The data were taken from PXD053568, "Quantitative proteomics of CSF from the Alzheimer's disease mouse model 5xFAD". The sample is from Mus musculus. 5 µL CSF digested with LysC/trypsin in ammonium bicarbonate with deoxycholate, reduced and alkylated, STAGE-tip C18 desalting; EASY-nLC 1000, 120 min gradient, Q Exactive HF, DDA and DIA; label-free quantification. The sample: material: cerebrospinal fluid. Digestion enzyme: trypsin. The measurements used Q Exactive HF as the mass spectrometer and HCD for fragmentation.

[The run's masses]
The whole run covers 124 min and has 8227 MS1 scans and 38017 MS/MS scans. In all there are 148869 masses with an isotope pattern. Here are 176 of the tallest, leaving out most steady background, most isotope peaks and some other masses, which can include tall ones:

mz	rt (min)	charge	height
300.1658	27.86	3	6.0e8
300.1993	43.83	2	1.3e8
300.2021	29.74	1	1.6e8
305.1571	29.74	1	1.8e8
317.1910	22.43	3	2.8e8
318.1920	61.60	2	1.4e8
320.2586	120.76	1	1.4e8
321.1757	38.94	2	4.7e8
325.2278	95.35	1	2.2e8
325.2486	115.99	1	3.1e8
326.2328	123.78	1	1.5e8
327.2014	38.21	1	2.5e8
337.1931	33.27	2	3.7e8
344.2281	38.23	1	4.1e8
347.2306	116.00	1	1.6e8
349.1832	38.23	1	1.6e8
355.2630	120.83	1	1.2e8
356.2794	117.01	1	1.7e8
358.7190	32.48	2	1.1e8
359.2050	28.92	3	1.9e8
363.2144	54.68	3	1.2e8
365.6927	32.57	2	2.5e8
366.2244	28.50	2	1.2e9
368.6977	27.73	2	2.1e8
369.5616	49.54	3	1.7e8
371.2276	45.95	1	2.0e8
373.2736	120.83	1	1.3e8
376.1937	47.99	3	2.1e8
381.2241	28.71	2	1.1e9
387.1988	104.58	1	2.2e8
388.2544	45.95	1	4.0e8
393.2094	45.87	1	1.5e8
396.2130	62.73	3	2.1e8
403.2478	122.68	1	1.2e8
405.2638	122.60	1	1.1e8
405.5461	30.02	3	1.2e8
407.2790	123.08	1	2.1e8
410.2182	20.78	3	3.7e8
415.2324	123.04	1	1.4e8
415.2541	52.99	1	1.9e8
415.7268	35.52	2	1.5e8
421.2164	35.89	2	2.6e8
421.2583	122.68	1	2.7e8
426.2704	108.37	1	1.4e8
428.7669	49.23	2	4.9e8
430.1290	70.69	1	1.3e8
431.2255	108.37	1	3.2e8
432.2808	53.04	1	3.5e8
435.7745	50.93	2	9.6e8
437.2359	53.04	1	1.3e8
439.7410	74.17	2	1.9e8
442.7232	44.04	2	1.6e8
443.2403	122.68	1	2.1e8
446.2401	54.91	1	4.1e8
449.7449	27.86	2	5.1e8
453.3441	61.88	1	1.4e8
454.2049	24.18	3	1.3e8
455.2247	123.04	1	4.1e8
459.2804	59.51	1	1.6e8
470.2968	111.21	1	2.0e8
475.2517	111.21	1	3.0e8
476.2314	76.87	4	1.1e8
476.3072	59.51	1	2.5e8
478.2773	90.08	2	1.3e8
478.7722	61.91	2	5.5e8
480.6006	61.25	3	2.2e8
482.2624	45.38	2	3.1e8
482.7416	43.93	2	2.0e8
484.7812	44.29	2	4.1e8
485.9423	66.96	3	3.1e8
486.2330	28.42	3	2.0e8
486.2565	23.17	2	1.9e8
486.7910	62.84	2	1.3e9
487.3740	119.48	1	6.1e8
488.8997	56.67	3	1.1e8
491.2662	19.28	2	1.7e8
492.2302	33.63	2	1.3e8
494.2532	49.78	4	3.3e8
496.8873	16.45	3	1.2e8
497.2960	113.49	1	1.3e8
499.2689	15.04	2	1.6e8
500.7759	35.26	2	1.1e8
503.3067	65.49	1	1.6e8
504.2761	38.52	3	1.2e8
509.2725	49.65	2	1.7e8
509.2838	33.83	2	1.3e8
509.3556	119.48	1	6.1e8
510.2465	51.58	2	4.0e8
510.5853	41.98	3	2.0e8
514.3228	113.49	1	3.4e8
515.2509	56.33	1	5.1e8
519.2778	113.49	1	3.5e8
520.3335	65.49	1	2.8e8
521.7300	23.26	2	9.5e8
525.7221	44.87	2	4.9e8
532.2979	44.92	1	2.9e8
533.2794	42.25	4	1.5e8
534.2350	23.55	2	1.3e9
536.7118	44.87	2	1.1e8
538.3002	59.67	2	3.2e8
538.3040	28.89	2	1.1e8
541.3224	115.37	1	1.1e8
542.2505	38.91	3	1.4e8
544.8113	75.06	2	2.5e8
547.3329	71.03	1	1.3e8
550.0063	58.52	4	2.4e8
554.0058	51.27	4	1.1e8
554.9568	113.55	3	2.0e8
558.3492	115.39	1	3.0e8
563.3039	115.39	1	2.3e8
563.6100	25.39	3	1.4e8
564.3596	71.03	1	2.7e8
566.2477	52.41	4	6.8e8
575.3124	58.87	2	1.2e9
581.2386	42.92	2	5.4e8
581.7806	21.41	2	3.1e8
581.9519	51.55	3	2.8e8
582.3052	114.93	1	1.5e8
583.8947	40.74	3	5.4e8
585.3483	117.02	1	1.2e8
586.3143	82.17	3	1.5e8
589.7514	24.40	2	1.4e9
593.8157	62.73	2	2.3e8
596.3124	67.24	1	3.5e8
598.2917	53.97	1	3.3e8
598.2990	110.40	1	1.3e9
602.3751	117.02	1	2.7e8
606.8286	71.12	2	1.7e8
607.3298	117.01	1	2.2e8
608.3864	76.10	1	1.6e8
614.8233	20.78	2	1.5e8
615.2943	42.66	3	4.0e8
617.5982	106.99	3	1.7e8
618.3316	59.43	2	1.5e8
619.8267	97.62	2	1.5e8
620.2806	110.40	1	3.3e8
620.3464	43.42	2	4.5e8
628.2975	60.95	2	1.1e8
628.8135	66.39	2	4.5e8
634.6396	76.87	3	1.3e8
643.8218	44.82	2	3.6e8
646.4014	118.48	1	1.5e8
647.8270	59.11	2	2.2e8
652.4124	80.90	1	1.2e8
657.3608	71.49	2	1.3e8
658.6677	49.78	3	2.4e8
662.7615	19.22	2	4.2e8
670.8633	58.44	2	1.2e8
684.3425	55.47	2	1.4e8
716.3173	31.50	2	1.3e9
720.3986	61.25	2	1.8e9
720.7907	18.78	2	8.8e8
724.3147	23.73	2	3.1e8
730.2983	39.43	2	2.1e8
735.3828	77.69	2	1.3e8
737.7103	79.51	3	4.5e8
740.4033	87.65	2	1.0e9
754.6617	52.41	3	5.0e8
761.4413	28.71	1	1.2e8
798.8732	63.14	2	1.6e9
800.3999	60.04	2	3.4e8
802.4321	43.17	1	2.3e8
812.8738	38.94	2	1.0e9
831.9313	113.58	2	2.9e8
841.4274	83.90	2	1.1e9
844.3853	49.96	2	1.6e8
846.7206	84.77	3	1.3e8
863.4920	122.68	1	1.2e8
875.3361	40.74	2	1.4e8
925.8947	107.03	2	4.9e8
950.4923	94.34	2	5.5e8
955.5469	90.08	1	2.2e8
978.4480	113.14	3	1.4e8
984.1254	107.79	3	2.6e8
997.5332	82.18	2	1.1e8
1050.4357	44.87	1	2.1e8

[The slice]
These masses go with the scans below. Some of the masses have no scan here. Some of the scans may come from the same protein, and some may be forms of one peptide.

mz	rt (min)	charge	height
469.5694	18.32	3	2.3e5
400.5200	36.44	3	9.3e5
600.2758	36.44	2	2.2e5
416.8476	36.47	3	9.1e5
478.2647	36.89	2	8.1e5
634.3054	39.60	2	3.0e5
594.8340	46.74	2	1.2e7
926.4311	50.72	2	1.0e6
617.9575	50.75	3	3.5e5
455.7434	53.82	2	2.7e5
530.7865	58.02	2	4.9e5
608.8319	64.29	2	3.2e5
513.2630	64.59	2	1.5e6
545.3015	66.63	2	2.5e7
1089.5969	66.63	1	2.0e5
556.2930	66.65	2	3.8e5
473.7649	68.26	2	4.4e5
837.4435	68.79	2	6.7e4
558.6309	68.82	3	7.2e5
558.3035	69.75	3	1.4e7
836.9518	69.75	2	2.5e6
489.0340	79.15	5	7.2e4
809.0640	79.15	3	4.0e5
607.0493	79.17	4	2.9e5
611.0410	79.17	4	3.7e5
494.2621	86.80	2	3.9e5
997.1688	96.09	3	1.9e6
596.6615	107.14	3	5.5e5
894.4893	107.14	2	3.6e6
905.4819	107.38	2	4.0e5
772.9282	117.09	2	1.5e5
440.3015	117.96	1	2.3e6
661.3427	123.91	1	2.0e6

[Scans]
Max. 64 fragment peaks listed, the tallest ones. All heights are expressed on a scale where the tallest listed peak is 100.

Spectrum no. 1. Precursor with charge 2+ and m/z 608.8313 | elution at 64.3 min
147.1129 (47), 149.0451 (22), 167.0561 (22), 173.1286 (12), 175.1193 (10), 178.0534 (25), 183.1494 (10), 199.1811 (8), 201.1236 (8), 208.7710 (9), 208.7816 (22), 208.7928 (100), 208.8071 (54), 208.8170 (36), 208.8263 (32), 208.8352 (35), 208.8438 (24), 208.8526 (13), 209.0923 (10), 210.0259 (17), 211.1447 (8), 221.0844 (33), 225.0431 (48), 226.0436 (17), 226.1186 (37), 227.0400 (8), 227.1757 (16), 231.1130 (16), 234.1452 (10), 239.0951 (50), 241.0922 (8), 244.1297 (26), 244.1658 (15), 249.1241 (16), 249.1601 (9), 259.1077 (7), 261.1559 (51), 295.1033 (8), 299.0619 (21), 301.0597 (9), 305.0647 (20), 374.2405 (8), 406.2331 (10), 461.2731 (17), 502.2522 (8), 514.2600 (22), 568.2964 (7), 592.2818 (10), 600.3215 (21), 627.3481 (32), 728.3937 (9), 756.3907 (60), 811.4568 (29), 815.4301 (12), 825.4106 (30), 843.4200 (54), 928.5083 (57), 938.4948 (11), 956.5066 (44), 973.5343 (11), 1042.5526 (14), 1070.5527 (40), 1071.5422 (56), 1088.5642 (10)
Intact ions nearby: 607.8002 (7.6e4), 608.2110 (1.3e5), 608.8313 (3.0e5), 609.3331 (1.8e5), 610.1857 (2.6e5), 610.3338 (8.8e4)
Peptide call: RS(fo)ELLESLNK
Certainty: 60%
From: Pregnancy zone protein (Pzp, Q61838), if the peptide is right
Ions assigned: y1 147.1129; y2-17 244.1297; y2 261.1559; y3 374.2405; y4 461.2731; b4 514.2600; p-17(2+) 600.3215; b5 627.3481; a6 728.3937; b6 756.3907; a7 815.4301; b7-18 825.4106; b7 843.4200; y8-17 928.5083; b8-18 938.4948; b8 956.5066; y9-18 1042.5526; b9 1070.5527

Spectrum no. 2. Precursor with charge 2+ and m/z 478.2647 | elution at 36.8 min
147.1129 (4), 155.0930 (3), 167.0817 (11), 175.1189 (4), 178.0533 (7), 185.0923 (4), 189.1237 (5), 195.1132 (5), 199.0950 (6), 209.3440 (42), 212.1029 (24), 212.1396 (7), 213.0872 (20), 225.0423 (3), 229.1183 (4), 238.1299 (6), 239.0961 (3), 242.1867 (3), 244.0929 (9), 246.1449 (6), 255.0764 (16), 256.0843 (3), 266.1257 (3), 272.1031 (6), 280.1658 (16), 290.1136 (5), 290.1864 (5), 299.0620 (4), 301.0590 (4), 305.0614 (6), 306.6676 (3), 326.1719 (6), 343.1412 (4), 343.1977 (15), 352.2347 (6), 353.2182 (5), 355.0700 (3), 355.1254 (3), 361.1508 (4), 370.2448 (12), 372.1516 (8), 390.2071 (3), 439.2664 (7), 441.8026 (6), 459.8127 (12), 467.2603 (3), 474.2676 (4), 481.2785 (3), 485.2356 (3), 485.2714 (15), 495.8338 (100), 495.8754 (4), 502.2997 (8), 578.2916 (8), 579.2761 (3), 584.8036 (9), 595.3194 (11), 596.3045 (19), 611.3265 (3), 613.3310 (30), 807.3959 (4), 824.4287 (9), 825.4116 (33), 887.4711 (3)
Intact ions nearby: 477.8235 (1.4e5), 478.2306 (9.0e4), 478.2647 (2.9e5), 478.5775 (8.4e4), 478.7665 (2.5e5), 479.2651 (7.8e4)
Peptide call: KLQDQPNI
Certainty: 99%
From: Pregnancy zone protein (Pzp, Q61838)
Ions assigned: y2-17 229.1183; b2 242.1867; y2 246.1449; y3-17 326.1719; y3 343.1977; b3-18 352.2347; b3-17 353.2182; b3 370.2448; internal-QDQ 372.1516; b4-18 467.2603; internal-LQDQ 485.2356; b4 485.2714; b5-18 595.3194; b5-17 596.3045; b5 613.3310; b7-17 807.3959; b7 824.4287

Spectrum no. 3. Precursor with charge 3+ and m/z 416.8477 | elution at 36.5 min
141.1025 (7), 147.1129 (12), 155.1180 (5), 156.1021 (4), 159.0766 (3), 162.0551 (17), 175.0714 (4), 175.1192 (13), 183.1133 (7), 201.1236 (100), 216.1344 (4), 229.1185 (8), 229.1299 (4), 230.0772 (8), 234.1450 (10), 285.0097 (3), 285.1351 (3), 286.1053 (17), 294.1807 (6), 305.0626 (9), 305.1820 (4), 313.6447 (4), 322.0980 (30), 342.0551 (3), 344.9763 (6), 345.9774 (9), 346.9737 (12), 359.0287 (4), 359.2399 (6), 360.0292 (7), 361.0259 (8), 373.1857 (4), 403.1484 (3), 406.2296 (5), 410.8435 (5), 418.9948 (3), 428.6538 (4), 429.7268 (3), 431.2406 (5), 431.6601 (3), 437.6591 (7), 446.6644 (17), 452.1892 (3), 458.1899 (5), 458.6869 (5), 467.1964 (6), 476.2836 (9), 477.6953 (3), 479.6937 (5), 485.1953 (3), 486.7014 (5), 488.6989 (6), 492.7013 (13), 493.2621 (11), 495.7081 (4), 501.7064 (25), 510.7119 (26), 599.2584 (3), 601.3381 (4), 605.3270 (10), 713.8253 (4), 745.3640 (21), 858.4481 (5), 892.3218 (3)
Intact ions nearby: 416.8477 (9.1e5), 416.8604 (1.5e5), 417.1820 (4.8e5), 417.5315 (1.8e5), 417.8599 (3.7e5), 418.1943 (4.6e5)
Peptide call: DLSSSDLSTASK with a calcium ion in place of two protons (+37.947 Da); the site is not settled
Certainty: 90%
From: Pregnancy zone protein (Pzp, Q61838)
Ions assigned: y1 147.1129; a2 201.1236; y2-18 216.1344; b2 229.1185; y2 234.1450; y3 305.1820; y4 406.2296; p-18(3+) 410.8435; y9-18(2+) 458.1899; y9-17(2+) 458.6869; y9(2+) 467.1964; y5 493.2621; y10-18(2+) 501.7064; y10(2+) 510.7119

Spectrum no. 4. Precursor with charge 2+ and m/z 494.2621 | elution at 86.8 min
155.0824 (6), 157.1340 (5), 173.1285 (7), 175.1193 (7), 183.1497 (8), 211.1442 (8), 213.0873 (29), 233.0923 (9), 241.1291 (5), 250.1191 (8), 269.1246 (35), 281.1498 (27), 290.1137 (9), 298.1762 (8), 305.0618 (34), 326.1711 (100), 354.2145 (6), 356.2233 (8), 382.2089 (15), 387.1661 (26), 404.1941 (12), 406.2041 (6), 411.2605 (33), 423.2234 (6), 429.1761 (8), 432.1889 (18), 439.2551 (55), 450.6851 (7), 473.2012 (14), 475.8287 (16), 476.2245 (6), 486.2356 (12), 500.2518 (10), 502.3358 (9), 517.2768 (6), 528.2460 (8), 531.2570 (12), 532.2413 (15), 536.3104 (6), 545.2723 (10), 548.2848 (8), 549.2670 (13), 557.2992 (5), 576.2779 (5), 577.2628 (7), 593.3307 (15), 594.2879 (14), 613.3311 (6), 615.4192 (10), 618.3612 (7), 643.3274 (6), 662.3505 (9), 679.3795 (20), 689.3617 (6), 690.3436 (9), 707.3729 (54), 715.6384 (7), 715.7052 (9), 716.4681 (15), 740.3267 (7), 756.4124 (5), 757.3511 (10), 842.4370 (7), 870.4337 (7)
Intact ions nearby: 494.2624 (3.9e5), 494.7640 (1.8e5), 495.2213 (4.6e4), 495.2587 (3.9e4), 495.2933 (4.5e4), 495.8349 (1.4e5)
Peptide call: LPDLPGNYV
Certainty: 95%
From: Pregnancy zone protein (Pzp, Q61838)
Ions assigned: a2 183.1497; b2 211.1442; internal-PGN 269.1246; y2 281.1498; a3 298.1762; b3 326.1711; internal-LPGN 382.2089; a4 411.2605; internal-PDLP 423.2234; internal-PGNY 432.1889; b4 439.2551; y5-17 532.2413; b5 536.3104; y5 549.2670; b6 593.3307; internal-PDLPGN 594.2879; y6 662.3505; a7 679.3795; b7-18 689.3617; b7-17 690.3436; b7 707.3729; a8 842.4370; b8 870.4337

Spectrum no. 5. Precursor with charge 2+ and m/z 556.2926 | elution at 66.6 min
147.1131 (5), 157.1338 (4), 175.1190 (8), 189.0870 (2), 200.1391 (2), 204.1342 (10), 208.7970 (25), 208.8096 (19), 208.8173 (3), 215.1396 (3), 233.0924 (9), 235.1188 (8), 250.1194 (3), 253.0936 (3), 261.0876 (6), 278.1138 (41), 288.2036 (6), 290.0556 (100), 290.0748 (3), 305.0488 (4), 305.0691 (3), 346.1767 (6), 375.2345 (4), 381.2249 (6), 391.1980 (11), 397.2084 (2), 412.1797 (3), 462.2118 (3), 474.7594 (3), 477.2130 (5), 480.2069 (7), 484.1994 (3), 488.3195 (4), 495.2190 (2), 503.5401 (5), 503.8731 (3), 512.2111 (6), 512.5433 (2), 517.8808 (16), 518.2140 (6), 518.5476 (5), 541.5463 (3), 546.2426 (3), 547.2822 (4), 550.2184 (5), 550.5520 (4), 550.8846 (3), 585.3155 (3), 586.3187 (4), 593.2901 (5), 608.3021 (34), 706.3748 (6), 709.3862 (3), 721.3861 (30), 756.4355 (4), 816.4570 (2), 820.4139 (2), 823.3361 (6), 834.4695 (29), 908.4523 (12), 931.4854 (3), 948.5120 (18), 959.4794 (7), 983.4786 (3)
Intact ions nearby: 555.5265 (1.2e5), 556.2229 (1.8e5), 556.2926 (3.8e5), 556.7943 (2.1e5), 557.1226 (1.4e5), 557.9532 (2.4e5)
Peptide call: YNILPVADGK with a sodium ion in place of a proton (+21.982 Da) (unlocalised)
Certainty: 90%
From: Pregnancy zone protein (Pzp, Q61838)
Ions assigned: y1 147.1131; y2 204.1342; a2 250.1194; b2-17 261.0876; b2 278.1138; b3 391.1980; y4 412.1797; y9(2+) 474.7594; p-18(2+) 547.2822; y6 608.3021; y7 721.3861; y8-18 816.4570; y8 834.4695; b8 908.4523; y9-17 931.4854; y9 948.5120

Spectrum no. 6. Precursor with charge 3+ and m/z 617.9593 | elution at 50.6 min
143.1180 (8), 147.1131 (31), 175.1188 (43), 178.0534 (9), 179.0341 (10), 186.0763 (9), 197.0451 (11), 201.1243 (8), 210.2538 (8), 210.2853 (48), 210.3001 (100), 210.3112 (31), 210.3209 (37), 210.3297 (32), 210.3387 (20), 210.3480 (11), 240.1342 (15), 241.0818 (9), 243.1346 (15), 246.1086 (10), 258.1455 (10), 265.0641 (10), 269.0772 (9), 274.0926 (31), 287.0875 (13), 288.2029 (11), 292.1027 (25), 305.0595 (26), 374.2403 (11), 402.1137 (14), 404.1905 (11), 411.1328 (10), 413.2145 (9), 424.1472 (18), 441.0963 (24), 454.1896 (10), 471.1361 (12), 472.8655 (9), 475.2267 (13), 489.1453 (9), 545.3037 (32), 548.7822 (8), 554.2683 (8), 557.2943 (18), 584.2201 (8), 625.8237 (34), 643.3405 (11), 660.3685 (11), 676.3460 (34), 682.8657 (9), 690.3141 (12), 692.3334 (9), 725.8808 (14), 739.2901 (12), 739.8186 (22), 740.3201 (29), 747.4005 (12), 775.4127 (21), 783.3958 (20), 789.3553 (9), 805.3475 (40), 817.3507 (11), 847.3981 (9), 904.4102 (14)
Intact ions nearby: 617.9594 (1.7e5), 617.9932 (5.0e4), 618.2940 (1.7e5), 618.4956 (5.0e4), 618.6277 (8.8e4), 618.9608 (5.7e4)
Peptide call: (fo)-EEDSLHWQRPGDVQK
Certainty: 85%
From: Pregnancy zone protein (Pzp, Q61838)
Ions assigned: y1 147.1131; y2-17 258.1455; b2-18 269.0772; b2 287.0875; y3 374.2403; b3 402.1137; b4-18 471.1361; b4 489.1453; y9-17(2+) 548.7822; y9(2+) 557.2943; b5-18 584.2201; y10(2+) 625.8237; y6 643.3405; y12(2+) 725.8808; b6 739.2901; b12(2+) 739.8186; b12(2+) iso1 740.3201; y13(2+) 783.3958; b13(2+) 789.3553

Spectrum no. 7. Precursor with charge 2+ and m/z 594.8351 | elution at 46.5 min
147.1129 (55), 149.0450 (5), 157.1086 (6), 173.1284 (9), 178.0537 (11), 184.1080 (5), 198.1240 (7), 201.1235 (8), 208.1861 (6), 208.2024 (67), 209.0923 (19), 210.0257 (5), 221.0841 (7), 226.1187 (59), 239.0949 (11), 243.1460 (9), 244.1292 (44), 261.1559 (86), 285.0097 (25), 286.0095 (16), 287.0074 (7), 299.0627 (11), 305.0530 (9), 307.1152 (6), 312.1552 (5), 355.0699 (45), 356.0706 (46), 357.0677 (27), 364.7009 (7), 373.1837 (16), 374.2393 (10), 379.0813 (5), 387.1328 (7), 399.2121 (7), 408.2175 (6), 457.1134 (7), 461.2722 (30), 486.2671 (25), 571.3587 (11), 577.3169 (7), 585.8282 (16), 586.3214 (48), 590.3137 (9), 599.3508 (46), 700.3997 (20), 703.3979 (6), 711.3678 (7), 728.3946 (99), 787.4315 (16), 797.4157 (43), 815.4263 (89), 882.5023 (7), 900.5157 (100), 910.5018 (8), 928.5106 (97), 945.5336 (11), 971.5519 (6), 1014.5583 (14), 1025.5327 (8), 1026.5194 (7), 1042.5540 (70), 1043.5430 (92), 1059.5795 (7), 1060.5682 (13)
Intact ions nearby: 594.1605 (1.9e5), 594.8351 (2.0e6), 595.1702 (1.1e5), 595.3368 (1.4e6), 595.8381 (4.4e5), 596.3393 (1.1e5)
Peptide call: RSELLESLNK
Certainty: 99%
From: Pregnancy zone protein (Pzp, Q61838)
Ions assigned: y1 147.1129; internal-SL-28 173.1284; internal-SL 201.1235; y2-18 243.1460; y2-17 244.1292; y2 261.1559; b6(2+) 364.7009; b3 373.1837; y3 374.2393; b7-18(2+) 399.2121; b7(2+) 408.2175; y4 461.2722; b4 486.2671; a5 571.3587; p-18(2+) 585.8282; p-17(2+) 586.3214; y5 590.3137; b5 599.3508; a6 700.3997; y6 703.3979; b6-17 711.3678; b6 728.3946; a7 787.4315; b7-18 797.4157; b7 815.4263; a8 900.5157; b8-18 910.5018; b8 928.5106; y8 945.5336; a9 1014.5583; b9-17 1025.5327; b9 1042.5540

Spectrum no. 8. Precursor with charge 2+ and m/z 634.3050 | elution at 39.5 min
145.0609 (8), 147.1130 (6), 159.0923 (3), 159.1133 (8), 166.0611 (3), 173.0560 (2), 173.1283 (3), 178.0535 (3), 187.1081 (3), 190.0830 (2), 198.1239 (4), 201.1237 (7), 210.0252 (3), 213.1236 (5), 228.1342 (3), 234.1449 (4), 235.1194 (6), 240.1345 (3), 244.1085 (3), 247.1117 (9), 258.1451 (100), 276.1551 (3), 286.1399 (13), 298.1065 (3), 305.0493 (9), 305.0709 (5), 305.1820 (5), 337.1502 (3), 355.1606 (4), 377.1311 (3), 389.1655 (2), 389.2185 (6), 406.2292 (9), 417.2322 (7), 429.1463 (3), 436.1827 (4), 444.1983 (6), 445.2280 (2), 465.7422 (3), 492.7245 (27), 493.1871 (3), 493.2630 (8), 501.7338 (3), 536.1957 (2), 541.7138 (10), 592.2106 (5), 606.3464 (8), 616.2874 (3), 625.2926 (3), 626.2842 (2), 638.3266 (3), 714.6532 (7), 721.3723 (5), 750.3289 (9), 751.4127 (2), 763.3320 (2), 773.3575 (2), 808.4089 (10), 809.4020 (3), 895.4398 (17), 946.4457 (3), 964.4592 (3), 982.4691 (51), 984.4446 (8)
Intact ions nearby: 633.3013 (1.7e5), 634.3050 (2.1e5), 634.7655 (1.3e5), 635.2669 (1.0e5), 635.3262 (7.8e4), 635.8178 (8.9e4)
Compared with scan 3, the neutral mass is about 19.07 Da heavier. Shared peaks include that scan's y1, y2, y3, y4 and y5.
Peptide call: (cam)-DLSSSDLSTASK
Certainty: 75%
Not ruled out: D(cam)LSSSDLSTASK (prob. 15%)
The peaks do not settle the modification site.
From: Pregnancy zone protein (Pzp, Q61838)
Ions assigned (best match): a1 145.0609; y1 147.1130; b1 173.0560; internal-LS-28 173.1283; internal-LS 201.1237; y2 234.1449; a2 258.1451; b2 286.1399; y3 305.1820; b3-18 355.1606; internal-SSSD 377.1311; y4 406.2292; y5 493.2630; y6 606.3464; y7 721.3723; y8 808.4089; y9 895.4398; y10-18 964.4592; y10 982.4691

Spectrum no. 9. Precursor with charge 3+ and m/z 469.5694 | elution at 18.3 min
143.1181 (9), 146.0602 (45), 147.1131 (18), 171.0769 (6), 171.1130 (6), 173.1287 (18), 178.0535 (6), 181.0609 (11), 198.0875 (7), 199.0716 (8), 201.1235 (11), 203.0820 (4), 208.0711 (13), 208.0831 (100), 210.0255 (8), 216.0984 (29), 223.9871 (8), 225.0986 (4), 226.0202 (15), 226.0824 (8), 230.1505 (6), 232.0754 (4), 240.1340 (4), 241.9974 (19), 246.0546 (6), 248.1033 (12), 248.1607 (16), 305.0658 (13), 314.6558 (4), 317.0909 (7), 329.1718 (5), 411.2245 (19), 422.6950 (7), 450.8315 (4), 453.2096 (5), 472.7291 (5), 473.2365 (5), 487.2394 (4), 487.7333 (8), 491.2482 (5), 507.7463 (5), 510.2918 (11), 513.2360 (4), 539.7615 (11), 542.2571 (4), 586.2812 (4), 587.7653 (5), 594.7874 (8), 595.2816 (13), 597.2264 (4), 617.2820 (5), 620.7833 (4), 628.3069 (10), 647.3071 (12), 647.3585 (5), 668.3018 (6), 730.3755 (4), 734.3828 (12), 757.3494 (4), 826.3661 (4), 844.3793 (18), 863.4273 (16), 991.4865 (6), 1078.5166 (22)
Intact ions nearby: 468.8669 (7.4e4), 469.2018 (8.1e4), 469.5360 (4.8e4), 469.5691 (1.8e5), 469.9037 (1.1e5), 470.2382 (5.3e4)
Peptide call: ISQSQESHVYTK
Certainty: 99%
From: Pregnancy zone protein (Pzp, Q61838)
Ions assigned: y1 147.1131; a2 173.1287; b2 201.1235; y2-18 230.1505; y2 248.1607; y3 411.2245; internal-ESHV 453.2096; y8-18(2+) 487.2394; y8-17(2+) 487.7333; y4 510.2918; y9(2+) 539.7615; y10-18(2+) 594.7874; y10-17(2+) 595.2816; y11(2+) 647.3071; y6 734.3828; y7 863.4273; y8 991.4865; y9 1078.5166

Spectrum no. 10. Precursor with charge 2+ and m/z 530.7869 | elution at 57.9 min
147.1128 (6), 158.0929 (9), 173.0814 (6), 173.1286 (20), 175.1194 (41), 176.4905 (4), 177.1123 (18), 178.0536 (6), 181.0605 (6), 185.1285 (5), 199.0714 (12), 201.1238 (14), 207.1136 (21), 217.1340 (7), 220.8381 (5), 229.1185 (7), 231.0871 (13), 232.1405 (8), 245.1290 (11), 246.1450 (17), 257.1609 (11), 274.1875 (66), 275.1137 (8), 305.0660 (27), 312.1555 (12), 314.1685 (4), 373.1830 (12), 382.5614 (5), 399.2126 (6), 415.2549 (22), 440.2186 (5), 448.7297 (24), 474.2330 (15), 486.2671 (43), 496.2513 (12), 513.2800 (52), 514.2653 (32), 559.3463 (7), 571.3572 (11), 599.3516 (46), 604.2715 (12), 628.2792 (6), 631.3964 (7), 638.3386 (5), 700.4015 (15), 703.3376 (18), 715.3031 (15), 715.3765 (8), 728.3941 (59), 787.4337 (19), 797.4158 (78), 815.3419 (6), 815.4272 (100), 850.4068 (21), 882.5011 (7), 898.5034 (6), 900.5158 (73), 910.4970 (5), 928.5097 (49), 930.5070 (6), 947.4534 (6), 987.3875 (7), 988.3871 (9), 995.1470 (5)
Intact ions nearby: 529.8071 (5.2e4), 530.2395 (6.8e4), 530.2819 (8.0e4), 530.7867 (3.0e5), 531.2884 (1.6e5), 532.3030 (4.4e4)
Relative to scan 7, the neutral mass is about 128.10 Da lighter. The peaks in common include that scan's b3, b4, b5, b6, b7 and b8. Moved by the same mass: scan 7's y3 to 246.1450 (y2 here).
Peptide call: RSELLESLN
Certainty: 99%
From: Pregnancy zone protein (Pzp, Q61838)
Ions assigned: y2-17 229.1185; y2 246.1450; b3 373.1830; b7-18(2+) 399.2126; b4 486.2671; a5 571.3572; b5 599.3516; a6 700.4015; b6 728.3941; a7 787.4337; b7-18 797.4158; b7 815.4272; a8 900.5158; b8-18 910.4970; b8 928.5097

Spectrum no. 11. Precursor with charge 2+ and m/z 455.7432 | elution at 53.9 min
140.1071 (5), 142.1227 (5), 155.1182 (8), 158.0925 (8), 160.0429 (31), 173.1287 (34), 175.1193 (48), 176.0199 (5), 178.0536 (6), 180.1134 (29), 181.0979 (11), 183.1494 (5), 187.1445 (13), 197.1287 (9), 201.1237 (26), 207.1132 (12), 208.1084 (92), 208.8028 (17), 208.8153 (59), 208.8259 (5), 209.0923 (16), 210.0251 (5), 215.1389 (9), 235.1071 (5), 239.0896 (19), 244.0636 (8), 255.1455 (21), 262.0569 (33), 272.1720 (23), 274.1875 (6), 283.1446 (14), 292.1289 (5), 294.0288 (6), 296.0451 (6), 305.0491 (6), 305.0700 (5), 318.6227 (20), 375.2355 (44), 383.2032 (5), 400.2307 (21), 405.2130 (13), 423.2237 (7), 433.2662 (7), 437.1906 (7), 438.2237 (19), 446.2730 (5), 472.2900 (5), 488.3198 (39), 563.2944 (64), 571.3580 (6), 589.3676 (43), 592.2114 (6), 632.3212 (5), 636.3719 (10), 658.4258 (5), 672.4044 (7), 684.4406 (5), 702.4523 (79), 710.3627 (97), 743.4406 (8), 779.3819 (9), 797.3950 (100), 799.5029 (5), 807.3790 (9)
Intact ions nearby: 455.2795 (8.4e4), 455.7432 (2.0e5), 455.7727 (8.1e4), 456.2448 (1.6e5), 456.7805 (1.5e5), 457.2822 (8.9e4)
Peptide call: LSFYQPR
Certainty: 99%
From: Pregnancy zone protein (Pzp, Q61838)
Ions assigned: y1-17 158.0925; a2 173.1287; y1 175.1193; b2 201.1237; y2-17 255.1455; y2 272.1720; y3-17 383.2032; y3 400.2307; y4 563.2944; y5 710.3627; y6-18 779.3819; y6 797.3950

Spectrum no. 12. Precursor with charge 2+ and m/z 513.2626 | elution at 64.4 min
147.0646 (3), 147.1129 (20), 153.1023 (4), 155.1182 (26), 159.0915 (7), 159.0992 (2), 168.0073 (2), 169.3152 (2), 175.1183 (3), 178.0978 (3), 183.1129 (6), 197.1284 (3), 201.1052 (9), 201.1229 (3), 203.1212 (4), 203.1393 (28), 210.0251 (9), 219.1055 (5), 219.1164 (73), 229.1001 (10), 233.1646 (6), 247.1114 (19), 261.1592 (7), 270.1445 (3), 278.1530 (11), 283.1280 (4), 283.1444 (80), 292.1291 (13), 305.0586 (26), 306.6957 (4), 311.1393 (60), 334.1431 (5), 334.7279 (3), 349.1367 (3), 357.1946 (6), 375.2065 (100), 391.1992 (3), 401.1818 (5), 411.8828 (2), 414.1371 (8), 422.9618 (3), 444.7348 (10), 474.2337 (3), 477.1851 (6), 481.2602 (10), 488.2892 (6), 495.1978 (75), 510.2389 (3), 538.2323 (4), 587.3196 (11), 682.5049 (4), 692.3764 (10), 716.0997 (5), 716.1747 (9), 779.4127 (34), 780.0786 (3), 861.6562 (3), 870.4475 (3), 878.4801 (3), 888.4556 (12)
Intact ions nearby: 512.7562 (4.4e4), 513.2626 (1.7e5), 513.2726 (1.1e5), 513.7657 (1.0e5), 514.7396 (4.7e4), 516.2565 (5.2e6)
Peptide call: M(ox)VSGFIPMK
Certainty: 99%
From: Pregnancy zone protein (Pzp, Q61838)
Ions assigned: y1 147.1129; b2-64 183.1129; a2 219.1164; b2-18 229.1001; b2 247.1114; b3-64 270.1445; y2 278.1530; internal-SGF 292.1291; b3 334.1431; y3-18 357.1946; y3 375.2065; internal-VSGF 391.1992; b5-64 474.2337; p-64(2+) 481.2602; y4 488.2892; a5 510.2389; b5 538.2323; b6-64 587.3196; y6 692.3764; y7 779.4127; y8 878.4801

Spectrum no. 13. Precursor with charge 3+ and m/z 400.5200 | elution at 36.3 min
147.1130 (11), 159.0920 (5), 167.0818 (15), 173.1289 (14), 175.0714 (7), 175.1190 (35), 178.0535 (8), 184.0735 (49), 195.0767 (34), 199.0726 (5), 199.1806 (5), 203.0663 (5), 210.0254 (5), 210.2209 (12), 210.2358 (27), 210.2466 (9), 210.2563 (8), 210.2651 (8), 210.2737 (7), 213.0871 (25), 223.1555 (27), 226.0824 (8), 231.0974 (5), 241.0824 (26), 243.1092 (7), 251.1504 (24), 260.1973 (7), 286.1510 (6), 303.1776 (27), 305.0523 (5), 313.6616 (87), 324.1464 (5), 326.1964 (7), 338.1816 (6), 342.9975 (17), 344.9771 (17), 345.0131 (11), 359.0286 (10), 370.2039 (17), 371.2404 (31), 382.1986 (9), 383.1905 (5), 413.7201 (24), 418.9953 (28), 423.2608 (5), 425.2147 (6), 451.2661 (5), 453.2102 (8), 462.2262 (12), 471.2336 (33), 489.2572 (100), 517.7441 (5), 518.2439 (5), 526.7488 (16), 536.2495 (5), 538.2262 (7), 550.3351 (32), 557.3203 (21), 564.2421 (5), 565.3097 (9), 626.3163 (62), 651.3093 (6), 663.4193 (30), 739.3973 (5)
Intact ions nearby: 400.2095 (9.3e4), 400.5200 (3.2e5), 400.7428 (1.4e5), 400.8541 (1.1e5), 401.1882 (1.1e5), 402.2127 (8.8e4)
Peptide call: EEDSLHWQR
Certainty: 99%
From: Pregnancy zone protein (Pzp, Q61838)
Ions assigned: Imm-W 159.0920; internal-DS-28 175.0714; y1 175.1190; internal-DS 203.0663; internal-LH-28 223.1555; a2 231.0974; b2-18 241.0824; internal-LH 251.1504; y2-17 286.1510; y2 303.1776; y4(2+) 313.6616; internal-HW 324.1464; internal-SLH 338.1816; y5(2+) 370.2039; y6(2+) 413.7201; internal-DSLH 453.2102; y7-18(2+) 462.2262; y7(2+) 471.2336; y3 489.2572; y8-18(2+) 526.7488; y4 626.3163; y5 739.3973

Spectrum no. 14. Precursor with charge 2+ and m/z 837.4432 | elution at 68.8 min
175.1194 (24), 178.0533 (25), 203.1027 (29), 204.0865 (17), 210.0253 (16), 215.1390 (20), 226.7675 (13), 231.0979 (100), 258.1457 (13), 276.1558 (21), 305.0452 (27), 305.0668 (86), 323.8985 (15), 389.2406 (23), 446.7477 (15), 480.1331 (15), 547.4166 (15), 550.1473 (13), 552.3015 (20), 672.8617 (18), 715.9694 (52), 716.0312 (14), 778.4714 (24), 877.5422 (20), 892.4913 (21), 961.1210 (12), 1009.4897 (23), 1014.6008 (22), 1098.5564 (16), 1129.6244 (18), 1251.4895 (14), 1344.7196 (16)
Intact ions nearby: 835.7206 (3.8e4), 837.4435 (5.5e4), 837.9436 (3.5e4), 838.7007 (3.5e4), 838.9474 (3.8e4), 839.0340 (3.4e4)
Peptide call: TEVNTN(deam)HVLIYIEK
Certainty: 95%
Not ruled out: TEVN(deam)TNHVLIYIEK (prob. 5%)
The peaks do not settle the modification site.
From: Pregnancy zone protein (Pzp, Q61838)
Ions assigned (best match): a2 203.1027; b2 231.0979; y2-18 258.1457; y2 276.1558; y3 389.2406; y4 552.3015; y11(2+) 672.8617; y6 778.4714; y7 877.5422; b9 1009.4897; y8 1014.6008; y9 1129.6244; y11 1344.7196

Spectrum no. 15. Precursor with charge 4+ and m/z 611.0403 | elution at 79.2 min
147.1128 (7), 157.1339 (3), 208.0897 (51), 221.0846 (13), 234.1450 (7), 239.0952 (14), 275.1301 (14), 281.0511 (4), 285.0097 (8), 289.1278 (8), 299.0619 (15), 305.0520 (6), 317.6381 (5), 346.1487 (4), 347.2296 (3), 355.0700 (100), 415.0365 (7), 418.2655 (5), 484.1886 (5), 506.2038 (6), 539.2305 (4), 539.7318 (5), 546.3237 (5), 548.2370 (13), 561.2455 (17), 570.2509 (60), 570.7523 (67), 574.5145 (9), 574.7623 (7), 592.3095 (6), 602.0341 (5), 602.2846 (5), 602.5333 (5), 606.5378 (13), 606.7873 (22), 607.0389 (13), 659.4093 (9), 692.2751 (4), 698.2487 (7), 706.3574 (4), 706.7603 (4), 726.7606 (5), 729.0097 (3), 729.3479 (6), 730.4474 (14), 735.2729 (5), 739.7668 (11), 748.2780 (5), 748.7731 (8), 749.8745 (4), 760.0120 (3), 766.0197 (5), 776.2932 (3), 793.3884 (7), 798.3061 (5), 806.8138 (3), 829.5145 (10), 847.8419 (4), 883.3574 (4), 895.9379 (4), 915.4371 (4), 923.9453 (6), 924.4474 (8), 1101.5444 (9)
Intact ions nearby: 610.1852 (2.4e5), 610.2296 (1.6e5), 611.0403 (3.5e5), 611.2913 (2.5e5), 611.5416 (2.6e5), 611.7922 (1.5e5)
Peptide call: QQNSHGGFSSTQDTVVALQALSK with a calcium ion in place of two protons (+37.947 Da) (unlocalised)
Certainty: 90%
From: Pregnancy zone protein (Pzp, Q61838)
Ions assigned: y1 147.1128; y2 234.1450; b5-18(2+) 289.1278; b6-18(2+) 317.6381; b7-18(2+) 346.1487; y3 347.2296; y4 418.2655; y5 546.3237; p-18(4+) 606.5378; p-17(4+) 606.7873; p-17(4+) iso1 607.0389; y6 659.4093; b7-17 692.2751; b13-17(2+) 698.2487; y13(2+) 706.3574; b13(2+) 706.7603; y21(3+) 729.0097; y21(3+) iso1 729.3479; y7 730.4474; b14-18(2+) 748.2780; b14-17(2+) 748.7731; y14(2+) 749.8745; y15(2+) 793.3884; b15-17(2+) 798.3061; b15(2+) 806.8138; y8 829.5145; b16-17(2+) 847.8419; b17-17(2+) 883.3574; y18-17(2+) 915.4371; y18(2+) 923.9453; y18(2+) iso1 924.4474

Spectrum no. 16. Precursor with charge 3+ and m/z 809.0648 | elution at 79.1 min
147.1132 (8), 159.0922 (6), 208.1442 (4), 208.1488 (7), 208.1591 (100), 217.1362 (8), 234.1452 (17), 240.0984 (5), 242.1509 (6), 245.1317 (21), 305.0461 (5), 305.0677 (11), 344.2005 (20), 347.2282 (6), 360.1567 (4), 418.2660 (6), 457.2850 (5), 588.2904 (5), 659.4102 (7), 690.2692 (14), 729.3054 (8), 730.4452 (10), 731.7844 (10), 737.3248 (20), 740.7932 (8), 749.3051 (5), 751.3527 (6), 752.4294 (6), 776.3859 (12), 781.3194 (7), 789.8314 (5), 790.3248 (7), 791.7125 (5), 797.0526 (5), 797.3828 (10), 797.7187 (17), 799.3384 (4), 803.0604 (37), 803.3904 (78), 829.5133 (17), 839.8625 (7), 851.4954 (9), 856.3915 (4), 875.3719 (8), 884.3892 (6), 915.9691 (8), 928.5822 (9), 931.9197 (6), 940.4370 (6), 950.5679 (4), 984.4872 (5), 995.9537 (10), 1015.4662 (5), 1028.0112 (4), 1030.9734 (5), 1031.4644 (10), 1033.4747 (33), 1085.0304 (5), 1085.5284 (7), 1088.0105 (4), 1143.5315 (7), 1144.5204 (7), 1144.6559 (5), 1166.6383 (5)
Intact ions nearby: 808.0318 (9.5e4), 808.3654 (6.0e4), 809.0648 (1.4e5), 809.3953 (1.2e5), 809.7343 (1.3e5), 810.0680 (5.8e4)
Against scan 15, the neutral mass is about 15.96 Da lighter. Recurring here: scan 15's y1, y2, y3, y4, y6, y7 and y8. Moved by the same mass, divided by the ion's charge: that scan's y18(2+) to 915.9691.
Peptide call: QQNSHGGFSSTQDTVVALQALSK, carrying a sodium ion in place of a proton (+21.982 Da) at an undetermined site
Certainty: 90%
From: Pregnancy zone protein (Pzp, Q61838)
Ions assigned: y1 147.1132; y2 234.1452; b2-17 240.0984; internal-LQ 242.1509; y3 347.2282; y4 418.2660; y6 659.4102; b13-17(2+) 690.2692; y7 730.4452; b14-17(2+) 740.7932; b14(2+) 749.3051; b15-18(2+) 789.8314; b15-17(2+) 790.3248; p-18(3+) 803.0604; p-17(3+) 803.3904; y8 829.5133; b16-17(2+) 839.8625; b17-17(2+) 875.3719; y18(2+) 915.9691; y9 928.5822; b18-17(2+) 931.9197; b18(2+) 940.4370; y19(2+) 984.4872; b19-17(2+) 995.9537; y20(2+) 1028.0112; b20-18(2+) 1030.9734; b20-17(2+) 1031.4644; y21(2+) 1085.0304; y21(2+) iso1 1085.5284; b21-17(2+) 1088.0105; y11 1166.6383

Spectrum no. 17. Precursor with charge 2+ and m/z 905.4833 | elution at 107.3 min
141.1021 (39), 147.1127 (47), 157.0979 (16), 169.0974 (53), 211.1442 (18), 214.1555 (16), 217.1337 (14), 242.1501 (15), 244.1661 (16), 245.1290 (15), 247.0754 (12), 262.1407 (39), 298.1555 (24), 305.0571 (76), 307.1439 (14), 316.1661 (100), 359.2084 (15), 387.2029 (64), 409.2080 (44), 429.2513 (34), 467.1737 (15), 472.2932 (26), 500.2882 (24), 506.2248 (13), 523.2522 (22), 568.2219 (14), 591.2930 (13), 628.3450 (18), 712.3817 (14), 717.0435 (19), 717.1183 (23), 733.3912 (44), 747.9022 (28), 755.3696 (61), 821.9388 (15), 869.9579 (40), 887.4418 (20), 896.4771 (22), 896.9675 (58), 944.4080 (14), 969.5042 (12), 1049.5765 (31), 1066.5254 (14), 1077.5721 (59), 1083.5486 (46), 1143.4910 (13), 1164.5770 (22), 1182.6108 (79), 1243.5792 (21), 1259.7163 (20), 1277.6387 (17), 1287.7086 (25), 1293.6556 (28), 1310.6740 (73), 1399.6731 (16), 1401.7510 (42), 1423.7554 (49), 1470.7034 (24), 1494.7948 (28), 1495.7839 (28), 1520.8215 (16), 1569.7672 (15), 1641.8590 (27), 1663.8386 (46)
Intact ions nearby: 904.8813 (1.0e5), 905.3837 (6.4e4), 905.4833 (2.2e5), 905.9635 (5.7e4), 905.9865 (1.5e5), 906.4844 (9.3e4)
Peptide call: no confident match

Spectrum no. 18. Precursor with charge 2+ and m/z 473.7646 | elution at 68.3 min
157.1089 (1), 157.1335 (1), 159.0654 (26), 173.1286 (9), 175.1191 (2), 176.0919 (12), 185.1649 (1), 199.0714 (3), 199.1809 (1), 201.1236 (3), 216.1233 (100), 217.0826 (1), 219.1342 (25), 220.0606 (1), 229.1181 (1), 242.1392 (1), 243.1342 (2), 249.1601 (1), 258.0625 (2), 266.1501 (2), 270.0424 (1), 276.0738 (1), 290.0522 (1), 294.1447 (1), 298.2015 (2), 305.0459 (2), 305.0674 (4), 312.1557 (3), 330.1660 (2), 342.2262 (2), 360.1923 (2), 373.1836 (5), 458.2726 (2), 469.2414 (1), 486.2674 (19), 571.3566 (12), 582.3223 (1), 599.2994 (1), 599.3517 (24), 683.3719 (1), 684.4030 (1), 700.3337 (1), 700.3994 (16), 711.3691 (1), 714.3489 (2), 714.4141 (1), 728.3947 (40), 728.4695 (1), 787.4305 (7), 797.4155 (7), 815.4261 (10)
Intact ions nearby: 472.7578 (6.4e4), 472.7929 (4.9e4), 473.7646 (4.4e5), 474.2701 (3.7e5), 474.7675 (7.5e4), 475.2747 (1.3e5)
Relative to scan 10, this peptide measures about 114.04 Da lighter. Recurring here: scan 10's b3, b4, b5, b6 and b7.
Peptide call: RSELLESL
Certainty: 99%
From: Pregnancy zone protein (Pzp, Q61838) (or a close relative)
Ions assigned: y2-18 201.1236; y2 219.1342; y3-18 330.1660; b3 373.1836; a4 458.2726; b4-17 469.2414; b4 486.2674; a5 571.3566; b5-17 582.3223; b5 599.3517; a6 700.3994; b6-17 711.3691; b6 728.3947; a7 787.4305; b7-18 797.4155; b7 815.4261

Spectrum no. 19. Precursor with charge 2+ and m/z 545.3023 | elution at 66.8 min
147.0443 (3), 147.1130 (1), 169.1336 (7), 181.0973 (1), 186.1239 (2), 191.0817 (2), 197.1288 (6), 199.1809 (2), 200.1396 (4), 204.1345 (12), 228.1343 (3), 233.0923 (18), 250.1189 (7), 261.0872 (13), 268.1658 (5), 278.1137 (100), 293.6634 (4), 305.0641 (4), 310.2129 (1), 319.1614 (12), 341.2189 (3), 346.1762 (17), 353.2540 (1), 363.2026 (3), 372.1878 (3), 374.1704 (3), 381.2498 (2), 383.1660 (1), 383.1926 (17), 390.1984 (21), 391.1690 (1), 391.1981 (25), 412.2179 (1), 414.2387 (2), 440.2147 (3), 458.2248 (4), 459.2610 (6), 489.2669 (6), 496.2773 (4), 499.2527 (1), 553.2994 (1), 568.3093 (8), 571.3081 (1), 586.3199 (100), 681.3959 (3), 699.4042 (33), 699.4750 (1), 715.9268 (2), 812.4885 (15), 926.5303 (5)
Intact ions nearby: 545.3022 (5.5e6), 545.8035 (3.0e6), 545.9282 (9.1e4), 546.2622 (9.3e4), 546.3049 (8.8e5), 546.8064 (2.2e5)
Against scan 5, this peptide measures about 21.98 Da lighter. The peaks in common include that scan's b2, b3, y1 and y2. Moved by the same mass: scan 5's y4 to 390.1984, y6 to 586.3199, y7 to 699.4042, y8 to 812.4885, y9 to 926.5303.
Peptide call: YNILPVADGK
Certainty: 99%
From: Pregnancy zone protein (Pzp, Q61838)
Ions assigned: y1 147.1130; internal-PV-28 169.1336; y2-18 186.1239; internal-PV 197.1288; internal-NI-28 200.1396; y2 204.1345; internal-NI 228.1343; a2 250.1189; b2-17 261.0872; internal-PVA 268.1658; b2 278.1137; y6(2+) 293.6634; internal-LPV 310.2129; y3 319.1614; internal-NIL 341.2189; a3 363.2026; y4-18 372.1878; b3-17 374.1704; internal-LPVA 381.2498; internal-PVAD 383.1926; y4 390.1984; b3 391.1981; internal-PVADG 440.2147; y5 489.2669; y6-18 568.3093; y6 586.3199; y7-18 681.3959; y7 699.4042; y8 812.4885; y9 926.5303

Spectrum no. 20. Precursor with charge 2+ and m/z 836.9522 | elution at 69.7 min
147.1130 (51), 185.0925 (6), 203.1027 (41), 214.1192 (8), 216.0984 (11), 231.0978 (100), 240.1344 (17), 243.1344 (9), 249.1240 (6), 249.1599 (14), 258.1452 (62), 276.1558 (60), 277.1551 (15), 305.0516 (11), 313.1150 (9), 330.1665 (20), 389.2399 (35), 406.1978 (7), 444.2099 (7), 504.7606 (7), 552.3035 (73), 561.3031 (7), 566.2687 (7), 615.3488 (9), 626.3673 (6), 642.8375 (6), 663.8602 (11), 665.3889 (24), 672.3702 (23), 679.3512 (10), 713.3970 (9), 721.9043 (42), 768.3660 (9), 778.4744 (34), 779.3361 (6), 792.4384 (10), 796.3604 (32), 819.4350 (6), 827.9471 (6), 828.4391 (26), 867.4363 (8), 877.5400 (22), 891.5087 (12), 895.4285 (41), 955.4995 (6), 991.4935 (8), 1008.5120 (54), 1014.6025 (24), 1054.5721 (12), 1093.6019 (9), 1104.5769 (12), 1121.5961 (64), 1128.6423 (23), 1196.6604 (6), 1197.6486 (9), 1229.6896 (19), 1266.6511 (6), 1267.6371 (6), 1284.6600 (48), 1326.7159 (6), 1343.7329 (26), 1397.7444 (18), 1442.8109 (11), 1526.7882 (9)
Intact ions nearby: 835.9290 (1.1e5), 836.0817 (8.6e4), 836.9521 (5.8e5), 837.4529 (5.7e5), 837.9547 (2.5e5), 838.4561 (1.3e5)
Compared with scan 14, the neutral mass is about 0.98 Da lighter. Recurring here: scan 14's b2, y2, y3, y4, y6, y7 and y8. Moved by the same mass, divided by the ion's charge: that scan's b9 to 1008.5120, y9 to 1128.6423, y11 to 1343.7329, y11(2+) to 672.3702.
Peptide call: TEVNTNHVLIYIEK
Certainty: 99%
From: Pregnancy zone protein (Pzp, Q61838)
Ions assigned: y1 147.1130; a2 203.1027; internal-VN 214.1192; internal-NT 216.0984; b2 231.0978; internal-IE 243.1344; internal-IY-28 249.1599; y2-18 258.1452; y2 276.1558; internal-IY 277.1551; b3 330.1665; y3 389.2399; internal-YIE 406.1978; b4 444.2099; b9(2+) 504.7606; y4 552.3035; b10(2+) 561.3031; y10(2+) 615.3488; b11(2+) 642.8375; y11-17(2+) 663.8602; y5 665.3889; y11(2+) 672.3702; y12-17(2+) 713.3970; y12(2+) 721.9043; a7 768.3660; y6 778.4744; b7-17 779.3361; b7 796.3604; p-18(2+) 827.9471; p-17(2+) 828.4391; a8 867.4363; y7 877.5400; b8 895.4285; b9-17 991.4935; b9 1008.5120; y8 1014.6025; a10 1093.6019; b10-17 1104.5769; b10 1121.5961; y9 1128.6423; y10 1229.6896; b11-18 1266.6511; b11-17 1267.6371; b11 1284.6600; y11-17 1326.7159; y11 1343.7329; b12 1397.7444; y12 1442.8109; b13 1526.7882

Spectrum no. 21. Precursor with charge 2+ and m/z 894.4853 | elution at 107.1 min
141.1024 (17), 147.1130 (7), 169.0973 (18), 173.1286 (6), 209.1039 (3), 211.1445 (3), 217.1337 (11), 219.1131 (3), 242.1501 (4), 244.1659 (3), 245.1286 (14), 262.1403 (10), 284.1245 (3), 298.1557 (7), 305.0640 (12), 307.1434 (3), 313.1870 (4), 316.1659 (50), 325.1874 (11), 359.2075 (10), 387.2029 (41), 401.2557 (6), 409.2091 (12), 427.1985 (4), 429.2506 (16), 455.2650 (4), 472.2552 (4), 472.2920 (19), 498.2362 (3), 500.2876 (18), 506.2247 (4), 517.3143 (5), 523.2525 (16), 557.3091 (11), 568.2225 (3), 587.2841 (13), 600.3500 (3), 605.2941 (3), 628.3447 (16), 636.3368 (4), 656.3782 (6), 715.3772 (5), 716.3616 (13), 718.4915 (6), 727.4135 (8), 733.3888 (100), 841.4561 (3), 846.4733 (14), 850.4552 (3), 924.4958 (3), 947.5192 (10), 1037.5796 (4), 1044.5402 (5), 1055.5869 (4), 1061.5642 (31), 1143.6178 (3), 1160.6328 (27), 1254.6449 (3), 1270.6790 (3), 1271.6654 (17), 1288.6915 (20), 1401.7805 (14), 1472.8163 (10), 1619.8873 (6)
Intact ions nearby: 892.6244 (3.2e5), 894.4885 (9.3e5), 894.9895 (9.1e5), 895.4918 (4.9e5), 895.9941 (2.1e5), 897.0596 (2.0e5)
Peptide call: APFALQVNTLPLNFDK
Certainty: 90%
From: Pregnancy zone protein (Pzp, Q61838)
Ions assigned: a2 141.1024; y1 147.1130; b2 169.0973; internal-LP 211.1445; internal-PF-28 217.1337; internal-FA 219.1131; internal-LQ 242.1501; internal-PF 245.1286; y2 262.1403; b3-18 298.1557; internal-ALQ 313.1870; b3 316.1659; internal-PLN 325.1874; a4 359.2075; b4 387.2029; y3 409.2091; internal-PFAL 429.2506; internal-LQVN 455.2650; internal-PLNF 472.2552; a5 472.2920; b5 500.2876; y4-17 506.2247; y4 523.2525; internal-PFALQ 557.3091; internal-PLNFD 587.2841; a6 600.3500; b6 628.3447; y5 636.3368; internal-PFALQV 656.3782; y6-18 715.3772; y6-17 716.3616; b7 727.4135; y6 733.3888; b8 841.4561; y7 846.4733; y15-17(2+) 850.4552; b9-18 924.4958; y8 947.5192; b10-18 1037.5796; y9-17 1044.5402; b10 1055.5869; y9 1061.5642; y10 1160.6328; y11-18 1270.6790; y11-17 1271.6654; y11 1288.6915; y12 1401.7805; y13 1472.8163; y14 1619.8873

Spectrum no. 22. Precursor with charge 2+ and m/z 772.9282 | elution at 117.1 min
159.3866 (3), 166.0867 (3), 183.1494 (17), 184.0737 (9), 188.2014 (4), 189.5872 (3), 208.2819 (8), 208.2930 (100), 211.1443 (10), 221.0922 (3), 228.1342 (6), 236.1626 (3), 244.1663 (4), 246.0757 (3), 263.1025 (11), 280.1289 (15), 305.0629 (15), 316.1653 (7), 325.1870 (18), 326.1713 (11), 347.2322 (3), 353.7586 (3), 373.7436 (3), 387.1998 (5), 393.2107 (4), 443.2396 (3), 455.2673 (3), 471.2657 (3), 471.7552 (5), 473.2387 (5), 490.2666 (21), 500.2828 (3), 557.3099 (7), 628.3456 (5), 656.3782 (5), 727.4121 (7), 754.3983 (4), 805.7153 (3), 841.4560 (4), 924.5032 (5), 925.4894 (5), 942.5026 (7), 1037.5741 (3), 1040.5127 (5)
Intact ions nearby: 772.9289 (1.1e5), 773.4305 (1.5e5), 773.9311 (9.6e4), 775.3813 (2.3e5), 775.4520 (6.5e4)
Relative to scan 21, this peptide measures about 243.11 Da lighter. Shared peaks include scan 21's b3, b4, b5, b6, b7 and b8. Shifted by that mass: scan 21's y6 to 490.2666 (y4 here).
Peptide call: APFALQVNTLPLNF
Certainty: 99%
From: Pregnancy zone protein (Pzp, Q61838)
Ions assigned: y1 166.0867; y2-17 263.1025; y2 280.1289; b3 316.1653; internal-PLN 325.1870; b4 387.1998; y3 393.2107; y4-17 473.2387; y4 490.2666; b5 500.2828; internal-PFALQ 557.3099; b6 628.3456; internal-PFALQV 656.3782; b7 727.4121; b8 841.4560; b9 942.5026; b10-18 1037.5741

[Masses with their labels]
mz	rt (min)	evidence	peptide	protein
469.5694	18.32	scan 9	ISQSQESHVYTK	Pzp
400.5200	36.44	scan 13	EEDSLHWQR	Pzp
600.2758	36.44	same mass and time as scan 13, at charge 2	EEDSLHWQR	Pzp
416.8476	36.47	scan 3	DLSSSDLSTASK with a calcium ion in place of two protons (+37.947 Da); the site is not settled	Pzp
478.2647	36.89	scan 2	KLQDQPNI	Pzp
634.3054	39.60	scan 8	(cam)-DLSSSDLSTASK (site uncertain)	Pzp
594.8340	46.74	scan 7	RSELLESLNK	Pzp
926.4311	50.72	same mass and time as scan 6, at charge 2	(fo)-EEDSLHWQRPGDVQK	Pzp
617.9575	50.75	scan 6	(fo)-EEDSLHWQRPGDVQK	Pzp
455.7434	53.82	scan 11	LSFYQPR	Pzp
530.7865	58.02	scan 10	RSELLESLN	Pzp
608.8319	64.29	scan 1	RS(fo)ELLESLNK (uncertain)	Pzp, if the peptide is right
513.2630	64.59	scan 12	M(ox)VSGFIPMK	Pzp
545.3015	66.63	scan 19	YNILPVADGK	Pzp
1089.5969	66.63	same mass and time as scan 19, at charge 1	YNILPVADGK	Pzp
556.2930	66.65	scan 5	YNILPVADGK with a sodium ion in place of a proton (+21.982 Da); the site is not settled	Pzp
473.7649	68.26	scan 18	RSELLESL	Pzp (or a close relative)
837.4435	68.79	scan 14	TEVNTN(deam)HVLIYIEK (site uncertain)	Pzp
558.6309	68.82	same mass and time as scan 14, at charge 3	TEVNTN(deam)HVLIYIEK (site uncertain)	Pzp
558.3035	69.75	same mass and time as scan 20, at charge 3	TEVNTNHVLIYIEK	Pzp
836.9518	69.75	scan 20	TEVNTNHVLIYIEK	Pzp
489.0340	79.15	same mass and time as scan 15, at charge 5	QQNSHGGFSSTQDTVVALQALSK with a calcium ion in place of two protons (+37.947 Da) (unlocalised)	Pzp
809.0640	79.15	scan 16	QQNSHGGFSSTQDTVVALQALSK and a sodium ion in place of a proton (+21.982 Da), position not fixed by the fragments	Pzp
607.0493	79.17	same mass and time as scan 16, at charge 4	QQNSHGGFSSTQDTVVALQALSK with a sodium ion in place of a proton (+21.982 Da) (unlocalised)	Pzp
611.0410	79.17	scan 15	QQNSHGGFSSTQDTVVALQALSK, carrying a calcium ion in place of two protons (+37.947 Da) at an undetermined site	Pzp
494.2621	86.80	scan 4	LPDLPGNYV	Pzp
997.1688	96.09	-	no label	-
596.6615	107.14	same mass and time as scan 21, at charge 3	APFALQVNTLPLNFDK	Pzp
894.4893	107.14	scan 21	APFALQVNTLPLNFDK	Pzp
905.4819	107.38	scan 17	no label	-
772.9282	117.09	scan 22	APFALQVNTLPLNF	Pzp
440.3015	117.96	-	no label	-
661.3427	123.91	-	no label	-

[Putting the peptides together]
- Scans 2, 3, 4, 5, 6, 7, 8, 9, 10, 11, 12, 13, 14, 15, 16, 18, 19, 20, 21 and 22: 16 peptides of Pregnancy zone protein (Pzp, Q61838). These scans cover residues 1148-1159, 1175-1184, 1189-1203, 1207-1213, 1240-1251, 1259-1281, 1323-1331, 1348-1373, 1404-1412, 1417-1424 and 1427-1440 of its 1495 residues. 1 of the peptides could also come from a close relative. Scan 1 may belong here too.